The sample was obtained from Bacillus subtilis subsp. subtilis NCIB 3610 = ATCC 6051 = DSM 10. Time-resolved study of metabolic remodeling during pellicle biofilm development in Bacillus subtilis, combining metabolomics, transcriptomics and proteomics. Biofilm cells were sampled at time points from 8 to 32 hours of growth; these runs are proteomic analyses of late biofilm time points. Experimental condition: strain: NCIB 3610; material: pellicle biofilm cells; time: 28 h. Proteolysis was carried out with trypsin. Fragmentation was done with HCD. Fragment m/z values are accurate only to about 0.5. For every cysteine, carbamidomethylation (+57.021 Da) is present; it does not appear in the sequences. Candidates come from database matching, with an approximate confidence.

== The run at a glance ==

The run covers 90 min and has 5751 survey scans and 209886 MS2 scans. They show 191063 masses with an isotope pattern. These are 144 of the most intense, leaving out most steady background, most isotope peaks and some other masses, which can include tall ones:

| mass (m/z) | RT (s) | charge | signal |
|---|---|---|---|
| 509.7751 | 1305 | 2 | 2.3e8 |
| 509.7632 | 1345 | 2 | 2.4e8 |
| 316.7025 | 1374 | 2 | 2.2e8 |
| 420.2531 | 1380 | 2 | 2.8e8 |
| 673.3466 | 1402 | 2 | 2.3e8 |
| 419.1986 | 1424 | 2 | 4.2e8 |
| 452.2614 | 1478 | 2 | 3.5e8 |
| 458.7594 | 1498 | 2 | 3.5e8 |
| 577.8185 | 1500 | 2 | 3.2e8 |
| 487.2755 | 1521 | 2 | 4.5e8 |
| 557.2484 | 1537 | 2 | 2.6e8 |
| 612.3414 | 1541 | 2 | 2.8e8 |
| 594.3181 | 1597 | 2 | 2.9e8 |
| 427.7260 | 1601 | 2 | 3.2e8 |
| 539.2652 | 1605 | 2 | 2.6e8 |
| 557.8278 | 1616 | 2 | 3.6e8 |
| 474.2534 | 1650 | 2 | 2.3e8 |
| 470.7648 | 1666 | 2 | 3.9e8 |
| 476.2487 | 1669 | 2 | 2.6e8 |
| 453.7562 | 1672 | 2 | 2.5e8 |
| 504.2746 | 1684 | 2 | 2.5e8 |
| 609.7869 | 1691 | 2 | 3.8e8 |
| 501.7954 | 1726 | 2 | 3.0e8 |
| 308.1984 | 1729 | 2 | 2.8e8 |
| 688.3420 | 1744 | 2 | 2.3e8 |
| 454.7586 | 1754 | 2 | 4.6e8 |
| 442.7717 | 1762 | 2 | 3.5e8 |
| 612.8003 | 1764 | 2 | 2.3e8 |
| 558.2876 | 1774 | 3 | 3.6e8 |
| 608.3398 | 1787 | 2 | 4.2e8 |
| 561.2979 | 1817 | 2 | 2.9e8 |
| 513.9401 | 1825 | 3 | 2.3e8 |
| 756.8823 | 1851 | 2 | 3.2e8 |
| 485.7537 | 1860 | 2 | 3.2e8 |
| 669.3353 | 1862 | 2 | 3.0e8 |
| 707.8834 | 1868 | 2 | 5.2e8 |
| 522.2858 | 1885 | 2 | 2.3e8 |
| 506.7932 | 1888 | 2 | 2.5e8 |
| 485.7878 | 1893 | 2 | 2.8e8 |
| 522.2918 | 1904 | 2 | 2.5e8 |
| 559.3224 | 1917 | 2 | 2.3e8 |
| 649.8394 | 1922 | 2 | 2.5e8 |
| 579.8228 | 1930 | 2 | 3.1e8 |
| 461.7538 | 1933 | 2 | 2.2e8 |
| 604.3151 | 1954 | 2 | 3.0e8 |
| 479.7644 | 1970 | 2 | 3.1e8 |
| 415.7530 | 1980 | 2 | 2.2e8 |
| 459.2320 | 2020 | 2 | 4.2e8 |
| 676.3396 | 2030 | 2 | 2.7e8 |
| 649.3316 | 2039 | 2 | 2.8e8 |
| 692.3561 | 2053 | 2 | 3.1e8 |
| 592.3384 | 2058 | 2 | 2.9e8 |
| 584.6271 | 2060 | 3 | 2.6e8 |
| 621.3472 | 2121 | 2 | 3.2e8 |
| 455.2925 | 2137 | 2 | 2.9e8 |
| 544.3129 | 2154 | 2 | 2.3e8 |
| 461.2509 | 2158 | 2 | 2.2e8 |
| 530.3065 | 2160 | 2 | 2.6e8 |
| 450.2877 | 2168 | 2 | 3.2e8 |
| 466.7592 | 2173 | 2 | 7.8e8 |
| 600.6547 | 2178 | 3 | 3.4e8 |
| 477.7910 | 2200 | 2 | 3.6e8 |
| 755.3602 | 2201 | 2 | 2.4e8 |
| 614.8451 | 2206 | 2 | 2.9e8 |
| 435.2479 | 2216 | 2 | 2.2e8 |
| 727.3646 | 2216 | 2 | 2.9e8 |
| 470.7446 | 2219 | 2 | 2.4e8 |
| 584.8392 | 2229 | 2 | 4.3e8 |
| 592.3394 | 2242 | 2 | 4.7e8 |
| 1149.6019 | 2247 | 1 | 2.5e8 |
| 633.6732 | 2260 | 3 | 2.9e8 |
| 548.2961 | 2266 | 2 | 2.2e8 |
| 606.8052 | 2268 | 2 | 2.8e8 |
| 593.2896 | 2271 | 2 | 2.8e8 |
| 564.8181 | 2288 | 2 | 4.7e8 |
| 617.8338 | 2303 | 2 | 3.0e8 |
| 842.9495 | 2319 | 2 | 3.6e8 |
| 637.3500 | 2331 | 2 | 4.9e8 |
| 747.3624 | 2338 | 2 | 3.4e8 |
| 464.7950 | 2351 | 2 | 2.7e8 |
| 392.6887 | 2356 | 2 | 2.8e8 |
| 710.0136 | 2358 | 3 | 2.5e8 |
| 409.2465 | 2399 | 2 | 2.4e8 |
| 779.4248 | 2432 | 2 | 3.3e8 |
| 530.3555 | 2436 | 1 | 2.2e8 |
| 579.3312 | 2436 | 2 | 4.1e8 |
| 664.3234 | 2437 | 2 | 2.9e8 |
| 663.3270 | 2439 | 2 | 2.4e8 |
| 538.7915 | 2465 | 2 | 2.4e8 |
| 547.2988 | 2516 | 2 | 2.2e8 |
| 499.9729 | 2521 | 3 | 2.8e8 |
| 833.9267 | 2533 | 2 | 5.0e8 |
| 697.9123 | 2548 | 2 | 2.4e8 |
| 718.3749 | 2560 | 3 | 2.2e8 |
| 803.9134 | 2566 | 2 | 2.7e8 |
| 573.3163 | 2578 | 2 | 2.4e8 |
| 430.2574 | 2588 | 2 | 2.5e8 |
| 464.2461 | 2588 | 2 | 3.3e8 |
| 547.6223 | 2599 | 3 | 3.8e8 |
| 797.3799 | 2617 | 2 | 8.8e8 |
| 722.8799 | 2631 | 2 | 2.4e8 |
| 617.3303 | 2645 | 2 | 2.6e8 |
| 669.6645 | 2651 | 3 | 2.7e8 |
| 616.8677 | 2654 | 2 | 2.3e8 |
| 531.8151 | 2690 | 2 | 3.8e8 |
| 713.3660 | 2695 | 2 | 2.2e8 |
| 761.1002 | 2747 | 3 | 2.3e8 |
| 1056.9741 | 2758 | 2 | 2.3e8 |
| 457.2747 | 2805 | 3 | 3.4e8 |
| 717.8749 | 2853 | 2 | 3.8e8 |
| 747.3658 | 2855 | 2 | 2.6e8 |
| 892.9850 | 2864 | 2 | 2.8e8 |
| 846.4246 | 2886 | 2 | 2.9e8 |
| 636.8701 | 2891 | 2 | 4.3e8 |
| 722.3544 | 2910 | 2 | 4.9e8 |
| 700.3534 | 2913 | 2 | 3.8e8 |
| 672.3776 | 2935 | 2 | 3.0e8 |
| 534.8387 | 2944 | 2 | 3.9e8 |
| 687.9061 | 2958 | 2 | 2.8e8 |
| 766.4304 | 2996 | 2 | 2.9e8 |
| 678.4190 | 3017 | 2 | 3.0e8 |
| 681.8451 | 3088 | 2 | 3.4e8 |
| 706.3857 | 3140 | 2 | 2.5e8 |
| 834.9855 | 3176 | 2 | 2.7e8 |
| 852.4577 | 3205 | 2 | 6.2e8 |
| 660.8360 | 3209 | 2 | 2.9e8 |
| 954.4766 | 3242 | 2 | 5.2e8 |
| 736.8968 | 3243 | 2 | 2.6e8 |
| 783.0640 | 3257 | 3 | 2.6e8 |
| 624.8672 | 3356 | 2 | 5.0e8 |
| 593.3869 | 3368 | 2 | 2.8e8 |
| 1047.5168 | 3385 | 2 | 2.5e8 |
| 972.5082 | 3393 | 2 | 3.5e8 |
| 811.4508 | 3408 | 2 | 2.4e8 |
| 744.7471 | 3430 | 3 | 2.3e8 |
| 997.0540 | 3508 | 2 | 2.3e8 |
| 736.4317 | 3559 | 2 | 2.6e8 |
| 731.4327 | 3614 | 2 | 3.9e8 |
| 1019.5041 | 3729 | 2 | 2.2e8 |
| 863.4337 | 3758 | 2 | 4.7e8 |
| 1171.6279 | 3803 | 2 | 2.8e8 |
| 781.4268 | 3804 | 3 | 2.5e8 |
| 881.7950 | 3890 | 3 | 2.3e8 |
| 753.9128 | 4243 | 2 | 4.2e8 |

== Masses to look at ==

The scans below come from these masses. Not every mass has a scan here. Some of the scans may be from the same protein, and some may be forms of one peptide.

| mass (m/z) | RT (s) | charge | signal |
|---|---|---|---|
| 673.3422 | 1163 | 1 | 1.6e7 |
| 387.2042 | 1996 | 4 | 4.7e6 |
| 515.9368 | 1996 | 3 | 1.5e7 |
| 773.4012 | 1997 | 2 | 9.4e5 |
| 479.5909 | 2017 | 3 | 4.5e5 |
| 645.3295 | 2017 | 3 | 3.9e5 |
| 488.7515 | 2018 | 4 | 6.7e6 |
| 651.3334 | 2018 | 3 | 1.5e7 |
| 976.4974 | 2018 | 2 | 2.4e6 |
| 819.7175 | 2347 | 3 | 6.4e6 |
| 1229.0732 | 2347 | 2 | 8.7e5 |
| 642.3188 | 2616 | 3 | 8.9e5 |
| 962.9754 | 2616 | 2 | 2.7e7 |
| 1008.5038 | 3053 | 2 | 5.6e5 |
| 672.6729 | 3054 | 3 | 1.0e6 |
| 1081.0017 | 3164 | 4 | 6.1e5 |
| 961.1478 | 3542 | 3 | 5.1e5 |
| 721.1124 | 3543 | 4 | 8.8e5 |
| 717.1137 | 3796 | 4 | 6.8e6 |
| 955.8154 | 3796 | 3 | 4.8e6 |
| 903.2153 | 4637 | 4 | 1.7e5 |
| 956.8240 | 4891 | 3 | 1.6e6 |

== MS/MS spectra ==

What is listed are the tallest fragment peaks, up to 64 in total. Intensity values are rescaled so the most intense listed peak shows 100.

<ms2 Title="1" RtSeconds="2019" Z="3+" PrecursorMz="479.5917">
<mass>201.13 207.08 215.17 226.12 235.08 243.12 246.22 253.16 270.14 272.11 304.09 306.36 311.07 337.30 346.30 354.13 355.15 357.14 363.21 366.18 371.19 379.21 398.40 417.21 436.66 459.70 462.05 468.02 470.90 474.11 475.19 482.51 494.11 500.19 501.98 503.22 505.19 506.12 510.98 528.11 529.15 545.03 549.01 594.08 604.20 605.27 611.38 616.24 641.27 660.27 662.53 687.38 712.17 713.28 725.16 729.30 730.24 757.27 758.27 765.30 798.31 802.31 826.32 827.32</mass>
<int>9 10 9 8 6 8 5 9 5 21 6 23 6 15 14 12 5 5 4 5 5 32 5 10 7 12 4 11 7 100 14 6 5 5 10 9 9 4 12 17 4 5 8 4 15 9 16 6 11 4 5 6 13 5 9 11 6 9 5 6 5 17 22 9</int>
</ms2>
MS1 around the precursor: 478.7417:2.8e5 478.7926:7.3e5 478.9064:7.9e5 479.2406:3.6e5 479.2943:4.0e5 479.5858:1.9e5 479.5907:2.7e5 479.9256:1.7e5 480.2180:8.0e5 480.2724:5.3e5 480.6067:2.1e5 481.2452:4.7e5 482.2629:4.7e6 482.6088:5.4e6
Sequences that fit:
* LREEIANHGLER, 0.99
Annotated peaks: 474.11 -> y4; 826.32 -> b7; 528.11 -> b4; 611.38 -> y5; 475.19 -> y4 iso1; 712.17 -> b6; 641.27 -> b5; 417.21 -> y3; 725.16 -> y6; 827.32 -> b7 iso1; 304.09 -> y2; 270.14 -> b2; 371.19 -> a3; 713.28 -> b6 iso1; 529.15 -> b4 iso1; 363.21 -> y6^2

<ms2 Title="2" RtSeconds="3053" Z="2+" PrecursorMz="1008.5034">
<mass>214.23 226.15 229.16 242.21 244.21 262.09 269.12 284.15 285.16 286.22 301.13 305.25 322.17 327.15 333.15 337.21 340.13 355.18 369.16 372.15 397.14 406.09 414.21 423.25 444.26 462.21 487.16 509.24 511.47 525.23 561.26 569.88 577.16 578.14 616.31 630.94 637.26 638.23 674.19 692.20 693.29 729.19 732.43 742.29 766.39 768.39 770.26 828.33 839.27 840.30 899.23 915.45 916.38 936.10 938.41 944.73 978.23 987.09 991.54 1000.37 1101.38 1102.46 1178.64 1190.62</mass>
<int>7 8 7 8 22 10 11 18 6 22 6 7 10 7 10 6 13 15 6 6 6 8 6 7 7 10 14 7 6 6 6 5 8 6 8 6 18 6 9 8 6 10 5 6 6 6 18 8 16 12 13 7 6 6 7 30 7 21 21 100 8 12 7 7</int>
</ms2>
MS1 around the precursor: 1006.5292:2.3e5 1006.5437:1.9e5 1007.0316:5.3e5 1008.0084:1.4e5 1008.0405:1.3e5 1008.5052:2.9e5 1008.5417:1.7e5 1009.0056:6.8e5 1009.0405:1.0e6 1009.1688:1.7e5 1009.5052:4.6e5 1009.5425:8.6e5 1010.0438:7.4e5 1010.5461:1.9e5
Sequences that fit:
* KIIGNEFIYVFDDEADK, 0.99
Annotated peaks: 1000.37 -> prec-17^2; 944.73 -> y16^2; 637.26 -> b6-18; 839.27 -> y7; 355.18 -> b3; 262.09 -> y2; 333.15 -> y3; 462.21 -> y4; 674.19 -> y6-18; 1101.38 -> y9; 692.20 -> y6; 577.16 -> y5; 242.21 -> b2; 444.26 -> y4-18; 327.15 -> a3; 915.45 -> b8; 509.24 -> b5-17; 214.23 -> a2; 938.41 -> y8; 337.21 -> b3-18

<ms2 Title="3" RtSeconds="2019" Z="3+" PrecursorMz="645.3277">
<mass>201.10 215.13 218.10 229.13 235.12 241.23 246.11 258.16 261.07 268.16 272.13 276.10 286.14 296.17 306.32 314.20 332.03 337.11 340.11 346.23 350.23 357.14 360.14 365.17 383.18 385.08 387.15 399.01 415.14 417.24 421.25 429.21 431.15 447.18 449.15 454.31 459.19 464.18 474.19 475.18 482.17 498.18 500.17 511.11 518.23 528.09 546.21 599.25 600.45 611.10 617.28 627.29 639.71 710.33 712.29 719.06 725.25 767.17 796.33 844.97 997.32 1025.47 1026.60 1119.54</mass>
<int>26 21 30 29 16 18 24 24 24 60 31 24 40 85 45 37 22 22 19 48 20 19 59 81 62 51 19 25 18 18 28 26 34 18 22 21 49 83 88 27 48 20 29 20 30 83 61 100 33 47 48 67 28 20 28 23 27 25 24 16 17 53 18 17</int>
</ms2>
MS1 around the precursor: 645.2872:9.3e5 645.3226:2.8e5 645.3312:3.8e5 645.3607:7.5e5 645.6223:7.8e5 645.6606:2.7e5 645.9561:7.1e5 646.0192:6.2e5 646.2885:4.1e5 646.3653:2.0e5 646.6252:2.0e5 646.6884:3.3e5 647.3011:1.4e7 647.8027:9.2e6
Sequences that fit:
* ESDAILREE[Dehydrated]IANHGLER, 0.20
* ES[Dehydrated]DAILREEIANHGLER, 0.20
* ESD[Dehydrated]AILREEIANHGLER, 0.15
* ESDAILRE[Dehydrated]EIANHGLER, 0.15
Annotated peaks (top candidate): 474.19 -> y4; 1025.47 -> b9; 385.08 -> b4-18; 611.10 -> y5; 306.32 -> y5^2; 475.18 -> y4 iso1; 725.25 -> y6; 796.33 -> y7; 332.03 -> b3; 498.18 -> b5-18; 710.33 -> y12^2; 1026.60 -> b9 iso1; 417.24 -> y3

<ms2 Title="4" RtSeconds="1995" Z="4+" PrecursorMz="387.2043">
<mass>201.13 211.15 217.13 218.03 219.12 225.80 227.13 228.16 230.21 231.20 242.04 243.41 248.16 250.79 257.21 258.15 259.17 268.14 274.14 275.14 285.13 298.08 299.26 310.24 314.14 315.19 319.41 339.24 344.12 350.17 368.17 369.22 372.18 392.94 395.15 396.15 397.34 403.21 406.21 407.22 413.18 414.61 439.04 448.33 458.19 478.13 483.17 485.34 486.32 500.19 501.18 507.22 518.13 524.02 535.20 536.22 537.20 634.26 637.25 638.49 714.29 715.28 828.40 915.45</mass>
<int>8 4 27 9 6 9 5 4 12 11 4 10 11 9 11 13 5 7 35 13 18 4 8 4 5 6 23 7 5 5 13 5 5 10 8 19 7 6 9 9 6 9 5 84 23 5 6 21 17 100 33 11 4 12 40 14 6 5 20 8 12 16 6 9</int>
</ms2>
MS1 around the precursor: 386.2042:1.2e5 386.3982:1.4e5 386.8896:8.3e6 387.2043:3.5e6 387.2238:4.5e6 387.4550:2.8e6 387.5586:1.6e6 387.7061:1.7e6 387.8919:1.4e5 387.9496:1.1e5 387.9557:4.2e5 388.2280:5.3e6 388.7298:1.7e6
Sequences that fit:
* KWYGVQFHPEVR, 0.99
Annotated peaks: 500.19 -> y4; 535.20 -> b4 or y9^2; 274.14 -> y2; 501.18 -> y4 iso1; 637.25 -> y5; 524.02 -> b8^2; 507.22 -> a4; 392.94 -> y6^2; 250.79 -> y4^2; 268.14 -> b4^2; 483.17 -> y4-17; 315.19 -> b2; 403.21 -> y3; 478.13 -> b3; 634.26 -> b5; 298.08 -> b2-17; 518.13 -> b4-17

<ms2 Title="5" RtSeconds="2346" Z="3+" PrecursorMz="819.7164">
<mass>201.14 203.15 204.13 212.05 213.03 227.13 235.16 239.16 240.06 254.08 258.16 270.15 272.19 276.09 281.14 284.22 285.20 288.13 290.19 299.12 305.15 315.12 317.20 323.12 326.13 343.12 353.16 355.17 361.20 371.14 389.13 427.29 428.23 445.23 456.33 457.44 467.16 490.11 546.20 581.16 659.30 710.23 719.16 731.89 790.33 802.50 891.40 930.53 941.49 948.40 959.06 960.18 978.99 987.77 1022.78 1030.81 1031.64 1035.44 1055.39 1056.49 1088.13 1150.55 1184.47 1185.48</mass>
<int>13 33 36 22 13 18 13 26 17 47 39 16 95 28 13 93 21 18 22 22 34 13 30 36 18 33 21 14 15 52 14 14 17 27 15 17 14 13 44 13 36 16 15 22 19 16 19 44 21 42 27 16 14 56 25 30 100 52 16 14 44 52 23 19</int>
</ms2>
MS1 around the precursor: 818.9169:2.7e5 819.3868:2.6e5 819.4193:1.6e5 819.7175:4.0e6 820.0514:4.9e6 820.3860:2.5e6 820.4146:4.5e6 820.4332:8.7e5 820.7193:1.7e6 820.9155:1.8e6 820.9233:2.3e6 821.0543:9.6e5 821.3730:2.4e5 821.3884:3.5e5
Sequences that fit:
* GIILSGGPNSVYDENSFRCDEK, 0.99
Annotated peaks: 284.22 -> b3; 987.77 -> y17^2; 930.53 -> y15^2; 1030.81 -> y18^2; 276.09 -> y2; 959.06 -> y16^2; 1184.47 -> y9; 731.89 -> y11^2; 941.49 -> y7; 1185.48 -> y9 iso1; 802.50 -> b16^2; 1055.39 -> y8; 456.33 -> a5

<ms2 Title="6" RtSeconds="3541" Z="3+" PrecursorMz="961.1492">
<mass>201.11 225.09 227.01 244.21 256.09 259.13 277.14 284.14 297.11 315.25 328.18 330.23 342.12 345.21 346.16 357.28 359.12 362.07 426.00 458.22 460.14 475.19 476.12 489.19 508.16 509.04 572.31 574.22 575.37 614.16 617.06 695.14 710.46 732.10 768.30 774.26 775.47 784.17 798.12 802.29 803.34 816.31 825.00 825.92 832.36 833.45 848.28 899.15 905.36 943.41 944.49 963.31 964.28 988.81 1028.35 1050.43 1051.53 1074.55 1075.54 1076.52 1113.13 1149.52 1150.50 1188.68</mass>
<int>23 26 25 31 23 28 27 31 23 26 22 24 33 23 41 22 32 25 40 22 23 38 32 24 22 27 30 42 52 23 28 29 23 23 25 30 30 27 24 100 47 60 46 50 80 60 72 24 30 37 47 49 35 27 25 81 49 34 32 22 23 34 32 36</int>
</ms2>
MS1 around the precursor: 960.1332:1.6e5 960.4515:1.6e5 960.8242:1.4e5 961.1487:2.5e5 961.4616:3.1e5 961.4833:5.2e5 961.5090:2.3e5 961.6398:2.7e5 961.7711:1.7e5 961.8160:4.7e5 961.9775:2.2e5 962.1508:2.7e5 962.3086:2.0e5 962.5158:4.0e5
Sequences that fit:
* SHHNVGGLPEDM[Oxidation]QFELIEPLNTLFK, 0.99
Annotated peaks: 802.29 -> b8; 832.36 -> y7; 848.28 -> b15^2; 825.92 -> b22^3; 803.34 -> b8 iso1; 1074.55 -> y9; 572.31 -> b11^2; 774.26 -> b14-18^2 or a8; 277.14 -> y2-17; 225.09 -> b2; 1028.35 -> b10; 362.07 -> b3; 614.16 -> b6-18; 345.21 -> b7^2; 508.16 -> y4; 458.22 -> b4-18

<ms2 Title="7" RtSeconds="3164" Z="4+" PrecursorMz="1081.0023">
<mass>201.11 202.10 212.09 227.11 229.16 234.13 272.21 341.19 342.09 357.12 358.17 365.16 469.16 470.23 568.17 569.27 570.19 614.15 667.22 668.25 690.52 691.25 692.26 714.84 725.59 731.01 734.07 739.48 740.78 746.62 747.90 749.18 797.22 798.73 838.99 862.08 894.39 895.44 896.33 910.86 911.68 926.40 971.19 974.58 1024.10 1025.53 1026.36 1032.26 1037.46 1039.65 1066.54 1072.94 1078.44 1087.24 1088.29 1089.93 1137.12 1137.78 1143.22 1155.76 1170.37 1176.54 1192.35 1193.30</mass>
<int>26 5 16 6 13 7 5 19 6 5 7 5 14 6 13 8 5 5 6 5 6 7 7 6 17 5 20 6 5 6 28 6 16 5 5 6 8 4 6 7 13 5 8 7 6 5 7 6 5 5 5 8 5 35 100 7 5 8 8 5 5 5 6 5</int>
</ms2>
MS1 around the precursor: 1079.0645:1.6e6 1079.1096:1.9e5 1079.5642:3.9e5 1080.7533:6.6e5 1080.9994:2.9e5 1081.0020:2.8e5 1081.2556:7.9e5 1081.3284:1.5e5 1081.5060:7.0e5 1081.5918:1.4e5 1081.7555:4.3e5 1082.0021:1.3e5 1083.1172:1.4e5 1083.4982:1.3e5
Sequences that fit:
* DLPN[Deamidated]EQVVWMSHGDLVVEVPEGFTVDATSHHCPNSAMSK, 0.35
* DLPNEQVVWMSHGDLVVEVPEGFTVDATSHHCPNSAMSK with an M+1 precursor, 0.25
* DLPNEQ[Deamidated]VVWMSHGDLVVEVPEGFTVDATSHHCPNSAMSK, 0.20
Annotated peaks (top candidate): 1087.24 -> y20^2; 747.90 -> b13^2; 201.11 -> a2; 734.07 -> y7; 797.22 -> b7; 212.09 -> b2-17 or b4-18^2; 911.68 -> b16^2; 229.16 -> b2; 894.39 -> y8; 234.13 -> y2; 896.33 -> b8; 365.16 -> y3; 895.44 -> y8 iso1

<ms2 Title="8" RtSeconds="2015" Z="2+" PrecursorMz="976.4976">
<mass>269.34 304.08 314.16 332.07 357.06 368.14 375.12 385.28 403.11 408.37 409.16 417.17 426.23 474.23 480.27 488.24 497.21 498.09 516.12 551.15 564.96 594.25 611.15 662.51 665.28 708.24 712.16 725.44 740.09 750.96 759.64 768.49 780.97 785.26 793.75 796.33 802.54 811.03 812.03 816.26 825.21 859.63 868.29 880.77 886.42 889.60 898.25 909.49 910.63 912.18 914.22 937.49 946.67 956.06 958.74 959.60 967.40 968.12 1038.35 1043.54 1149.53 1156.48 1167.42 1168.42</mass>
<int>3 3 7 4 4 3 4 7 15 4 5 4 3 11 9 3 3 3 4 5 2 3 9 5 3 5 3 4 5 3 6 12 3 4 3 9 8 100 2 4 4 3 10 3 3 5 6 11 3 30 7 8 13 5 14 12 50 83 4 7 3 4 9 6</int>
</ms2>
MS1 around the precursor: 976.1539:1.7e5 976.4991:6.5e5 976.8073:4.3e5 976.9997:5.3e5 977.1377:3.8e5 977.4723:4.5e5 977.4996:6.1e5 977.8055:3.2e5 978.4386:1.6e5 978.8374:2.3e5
Relative to scan 1, this peptide measures about 515.23 Da heavier. The two peak together, so the shorter may have broken off the longer in the ion source. Shared peaks include scan 1's y3, y4 and y6. Shifted by that mass: scan 1's b2 to 785.26 (b7 here), b4 to 1043.54 (b9 here), b5 to 1156.48 (b10 here).
Sequences that fit:
* ESDAILREEIANHGLER, 0.99
Annotated peaks: 811.03 -> y14^2; 967.40 -> prec-18^2; 912.18 -> y16^2; 403.11 -> b4; 768.49 -> b7-17 or b14^2; 474.23 -> y4; 909.49 -> y8; 868.29 -> y15^2; 796.33 -> y7; 1167.42 -> y10; 611.15 -> y5 or b6-18; 1043.54 -> b9; 314.16 -> b3-18; 1168.42 -> y10 iso1; 708.24 -> y6-17; 785.26 -> b7; 516.12 -> b5; 332.07 -> b3; 1038.35 -> y9; 1156.48 -> b10; 725.44 -> y6; 375.12 -> a4; 417.17 -> y3; 498.09 -> b5-18; 488.24 -> a5; 594.25 -> y5-17; 910.63 -> y8 iso1; 1149.53 -> y10-18; 886.42 -> a8

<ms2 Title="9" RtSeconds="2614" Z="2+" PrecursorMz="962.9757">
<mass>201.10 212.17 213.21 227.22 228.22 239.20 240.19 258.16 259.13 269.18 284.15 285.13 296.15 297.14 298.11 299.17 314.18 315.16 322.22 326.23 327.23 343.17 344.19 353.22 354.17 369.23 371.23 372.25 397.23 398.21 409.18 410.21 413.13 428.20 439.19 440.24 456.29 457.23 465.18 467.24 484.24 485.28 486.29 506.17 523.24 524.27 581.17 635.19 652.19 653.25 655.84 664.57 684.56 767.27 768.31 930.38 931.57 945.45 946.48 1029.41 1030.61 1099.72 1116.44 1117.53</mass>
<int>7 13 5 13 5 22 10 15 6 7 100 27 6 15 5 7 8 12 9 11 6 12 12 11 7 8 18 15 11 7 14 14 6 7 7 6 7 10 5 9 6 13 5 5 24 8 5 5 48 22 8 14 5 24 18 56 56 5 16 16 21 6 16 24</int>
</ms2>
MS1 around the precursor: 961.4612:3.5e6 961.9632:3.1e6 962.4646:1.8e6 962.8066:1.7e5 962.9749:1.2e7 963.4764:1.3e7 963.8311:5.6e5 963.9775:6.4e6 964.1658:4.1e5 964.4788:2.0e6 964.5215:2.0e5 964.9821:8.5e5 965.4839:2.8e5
Against scan 5, this peptide measures about 532.19 Da lighter. Shared peaks include that scan's b3. Shifted by that mass: scan 5's y7 to 409.18 (y3 here), y9 to 652.19 (y5 here).
Sequences that fit:
* GIILSGGPNSVYDENSFR, 0.99
Annotated peaks: 284.15 -> b3; 930.38 -> y7; 652.19 -> y5; 767.27 -> y6; 523.24 -> y4 or b6-18; 653.25 -> y5 iso1; 1029.41 -> y8; 1116.44 -> y9; 409.18 -> y3; 397.23 -> b4; 467.24 -> b5-17; 322.22 -> y2; 369.23 -> a4; 456.29 -> a5; 484.24 -> b5; 635.19 -> y5-17; 506.17 -> y4-17

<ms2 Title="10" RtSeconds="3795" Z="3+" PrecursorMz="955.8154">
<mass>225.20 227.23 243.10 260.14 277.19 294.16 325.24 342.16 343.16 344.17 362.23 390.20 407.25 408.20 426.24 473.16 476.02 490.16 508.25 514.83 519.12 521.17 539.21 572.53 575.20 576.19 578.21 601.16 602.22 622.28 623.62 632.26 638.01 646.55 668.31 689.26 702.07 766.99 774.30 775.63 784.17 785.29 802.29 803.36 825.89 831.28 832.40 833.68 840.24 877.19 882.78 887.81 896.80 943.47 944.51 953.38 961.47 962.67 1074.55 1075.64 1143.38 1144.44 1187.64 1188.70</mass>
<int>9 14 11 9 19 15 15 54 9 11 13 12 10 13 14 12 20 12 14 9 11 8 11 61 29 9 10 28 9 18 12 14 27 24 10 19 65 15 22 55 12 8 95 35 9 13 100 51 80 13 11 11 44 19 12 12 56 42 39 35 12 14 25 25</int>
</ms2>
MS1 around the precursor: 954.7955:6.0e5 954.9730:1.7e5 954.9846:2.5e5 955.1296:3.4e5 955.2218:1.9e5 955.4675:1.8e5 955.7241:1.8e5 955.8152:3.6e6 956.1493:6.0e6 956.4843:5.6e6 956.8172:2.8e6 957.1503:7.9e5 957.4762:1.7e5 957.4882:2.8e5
Against scan 6, the neutral mass is about 16.00 Da lighter. Recurring here: scan 6's b3, b8, b11^2, y4, y7 and y9. Shifted by that mass, divided by the ion's charge: scan 6's b15^2 to 840.24.
Sequences that fit:
* SHHNVGGLPEDMQFELIEPLNTLFK, 0.99
Annotated peaks: 832.40 -> y7; 802.29 -> b8; 840.24 -> b15^2; 702.07 -> b13^2; 572.53 -> b11^2; 961.47 -> y8; 775.63 -> b14^2; 896.80 -> b16^2; 1074.55 -> y9; 803.36 -> b8 iso1; 575.20 -> b5; 638.01 -> b12^2; 1187.64 -> y10; 774.30 -> a8; 689.26 -> b7; 943.47 -> y8-18; 622.28 -> y5; 294.16 -> y2; 632.26 -> b6; 508.25 -> y4; 362.23 -> b3; 1143.38 -> b11; 944.51 -> y8-18 iso1; 953.38 -> b17^2; 390.20 -> y3-17; 407.25 -> y3; 576.19 -> b5 iso1; 514.83 -> b10^2

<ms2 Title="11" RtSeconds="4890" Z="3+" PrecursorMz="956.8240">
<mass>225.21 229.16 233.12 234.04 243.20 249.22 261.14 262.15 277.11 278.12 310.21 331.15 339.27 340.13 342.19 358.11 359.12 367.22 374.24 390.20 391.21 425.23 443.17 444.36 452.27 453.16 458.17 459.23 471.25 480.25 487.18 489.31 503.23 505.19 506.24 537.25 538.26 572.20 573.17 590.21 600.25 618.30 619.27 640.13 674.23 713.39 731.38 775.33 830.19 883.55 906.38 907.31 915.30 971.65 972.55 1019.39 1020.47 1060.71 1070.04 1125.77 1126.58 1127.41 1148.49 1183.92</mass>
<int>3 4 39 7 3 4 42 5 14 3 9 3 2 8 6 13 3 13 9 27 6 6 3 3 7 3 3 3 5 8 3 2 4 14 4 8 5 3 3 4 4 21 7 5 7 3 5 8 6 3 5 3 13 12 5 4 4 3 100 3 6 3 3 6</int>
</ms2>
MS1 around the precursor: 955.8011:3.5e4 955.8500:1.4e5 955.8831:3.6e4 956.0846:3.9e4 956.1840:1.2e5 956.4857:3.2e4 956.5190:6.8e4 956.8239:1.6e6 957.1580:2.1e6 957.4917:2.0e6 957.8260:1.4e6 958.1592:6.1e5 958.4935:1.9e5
Sequences that fit:
* IFELDIPVLGICYGMQLMTHYLGGK, 0.99
Annotated peaks: 261.14 -> y3 or b2; 233.12 -> a2; 390.20 -> b3; 618.30 -> b5; 915.30 -> y16^2; 971.65 -> y17^2; 374.24 -> y4; 775.33 -> y7; 537.25 -> y5; 619.27 -> b5 iso1; 391.21 -> b3 iso1; 731.38 -> b6; 503.23 -> b4; 600.25 -> b5-18

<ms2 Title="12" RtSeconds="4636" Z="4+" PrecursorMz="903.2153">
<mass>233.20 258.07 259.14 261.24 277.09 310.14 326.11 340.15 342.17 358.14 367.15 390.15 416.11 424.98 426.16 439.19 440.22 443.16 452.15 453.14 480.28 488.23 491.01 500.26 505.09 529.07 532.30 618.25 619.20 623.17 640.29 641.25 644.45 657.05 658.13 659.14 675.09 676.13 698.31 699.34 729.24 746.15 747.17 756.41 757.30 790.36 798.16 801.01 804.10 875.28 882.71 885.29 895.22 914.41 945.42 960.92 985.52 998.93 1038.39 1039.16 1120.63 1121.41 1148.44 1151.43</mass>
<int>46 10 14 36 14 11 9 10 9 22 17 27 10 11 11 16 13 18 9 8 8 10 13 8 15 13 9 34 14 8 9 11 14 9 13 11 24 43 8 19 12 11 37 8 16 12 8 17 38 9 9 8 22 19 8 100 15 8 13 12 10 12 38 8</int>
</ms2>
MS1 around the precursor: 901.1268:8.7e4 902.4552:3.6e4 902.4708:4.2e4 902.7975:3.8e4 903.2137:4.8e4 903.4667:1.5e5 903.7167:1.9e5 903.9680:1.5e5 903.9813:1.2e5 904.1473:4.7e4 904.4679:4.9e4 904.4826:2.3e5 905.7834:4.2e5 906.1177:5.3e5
Sequences that fit:
* IFELDIPVLGICYGMQLMTHYLGGKVEAASQR, 0.60
Annotated peaks: 960.92 -> y26^3; 233.20 -> a2; 261.24 -> b2; 618.25 -> b5; 390.15 -> y3 or b3; 443.16 -> y4-18; 619.20 -> b5 iso1; 1120.63 -> y20^2; 532.30 -> y5; 945.42 -> y9

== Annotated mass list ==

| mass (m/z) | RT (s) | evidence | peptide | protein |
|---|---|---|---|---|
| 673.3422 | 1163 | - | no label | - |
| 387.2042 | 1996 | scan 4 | KWYGVQFHPEVR | guaA |
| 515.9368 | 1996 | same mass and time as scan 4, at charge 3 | KWYGVQFHPEVR | guaA |
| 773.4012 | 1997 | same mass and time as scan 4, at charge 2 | KWYGVQFHPEVR | guaA |
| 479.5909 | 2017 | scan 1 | LREEIANHGLER | guaA |
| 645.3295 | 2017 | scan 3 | ESDAILREE[Dehydrated]IANHGLER (only a guess) | guaA, if the peptide is right |
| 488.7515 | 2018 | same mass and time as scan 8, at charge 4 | ESDAILREEIANHGLER | guaA |
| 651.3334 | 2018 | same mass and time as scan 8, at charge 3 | ESDAILREEIANHGLER | guaA |
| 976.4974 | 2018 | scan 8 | ESDAILREEIANHGLER | guaA |
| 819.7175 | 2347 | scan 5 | GIILSGGPNSVYDENSFRCDEK | guaA |
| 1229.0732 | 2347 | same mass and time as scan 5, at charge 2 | GIILSGGPNSVYDENSFRCDEK | guaA |
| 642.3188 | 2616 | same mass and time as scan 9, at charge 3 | GIILSGGPNSVYDENSFR | guaA |
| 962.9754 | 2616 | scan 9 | GIILSGGPNSVYDENSFR | guaA |
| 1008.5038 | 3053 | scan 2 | KIIGNEFIYVFDDEADK | guaA |
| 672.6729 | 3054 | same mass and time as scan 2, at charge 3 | KIIGNEFIYVFDDEADK | guaA |
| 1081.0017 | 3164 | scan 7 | DLPN[Deamidated]EQVVWMSHGDLVVEVPEGFTVDATSHHCPNSAMSK (modification uncertain) | guaA |
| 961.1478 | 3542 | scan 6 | SHHNVGGLPEDM[Oxidation]QFELIEPLNTLFK | guaA |
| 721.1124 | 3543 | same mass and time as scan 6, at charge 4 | SHHNVGGLPEDM[Oxidation]QFELIEPLNTLFK | guaA |
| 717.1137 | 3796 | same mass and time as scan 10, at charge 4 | SHHNVGGLPEDMQFELIEPLNTLFK | guaA |
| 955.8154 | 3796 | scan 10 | SHHNVGGLPEDMQFELIEPLNTLFK | guaA |
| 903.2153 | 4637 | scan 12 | IFELDIPVLGICYGMQLMTHYLGGKVEAASQR (uncertain) | guaA, if the peptide is right |
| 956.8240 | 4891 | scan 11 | IFELDIPVLGICYGMQLMTHYLGGK | guaA |

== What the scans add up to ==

- Scans 1, 2, 4, 5, 6, 7, 8, 9, 10 and 11: 9 peptides of GMP synthase [glutamine-hydrolyzing] (guaA, P29727). These scans cover residues 52-98, 123-161, 165-176, 300-316, 345-369 and 414-430 of its 513 residues. Scans 3 and 12 may belong here too.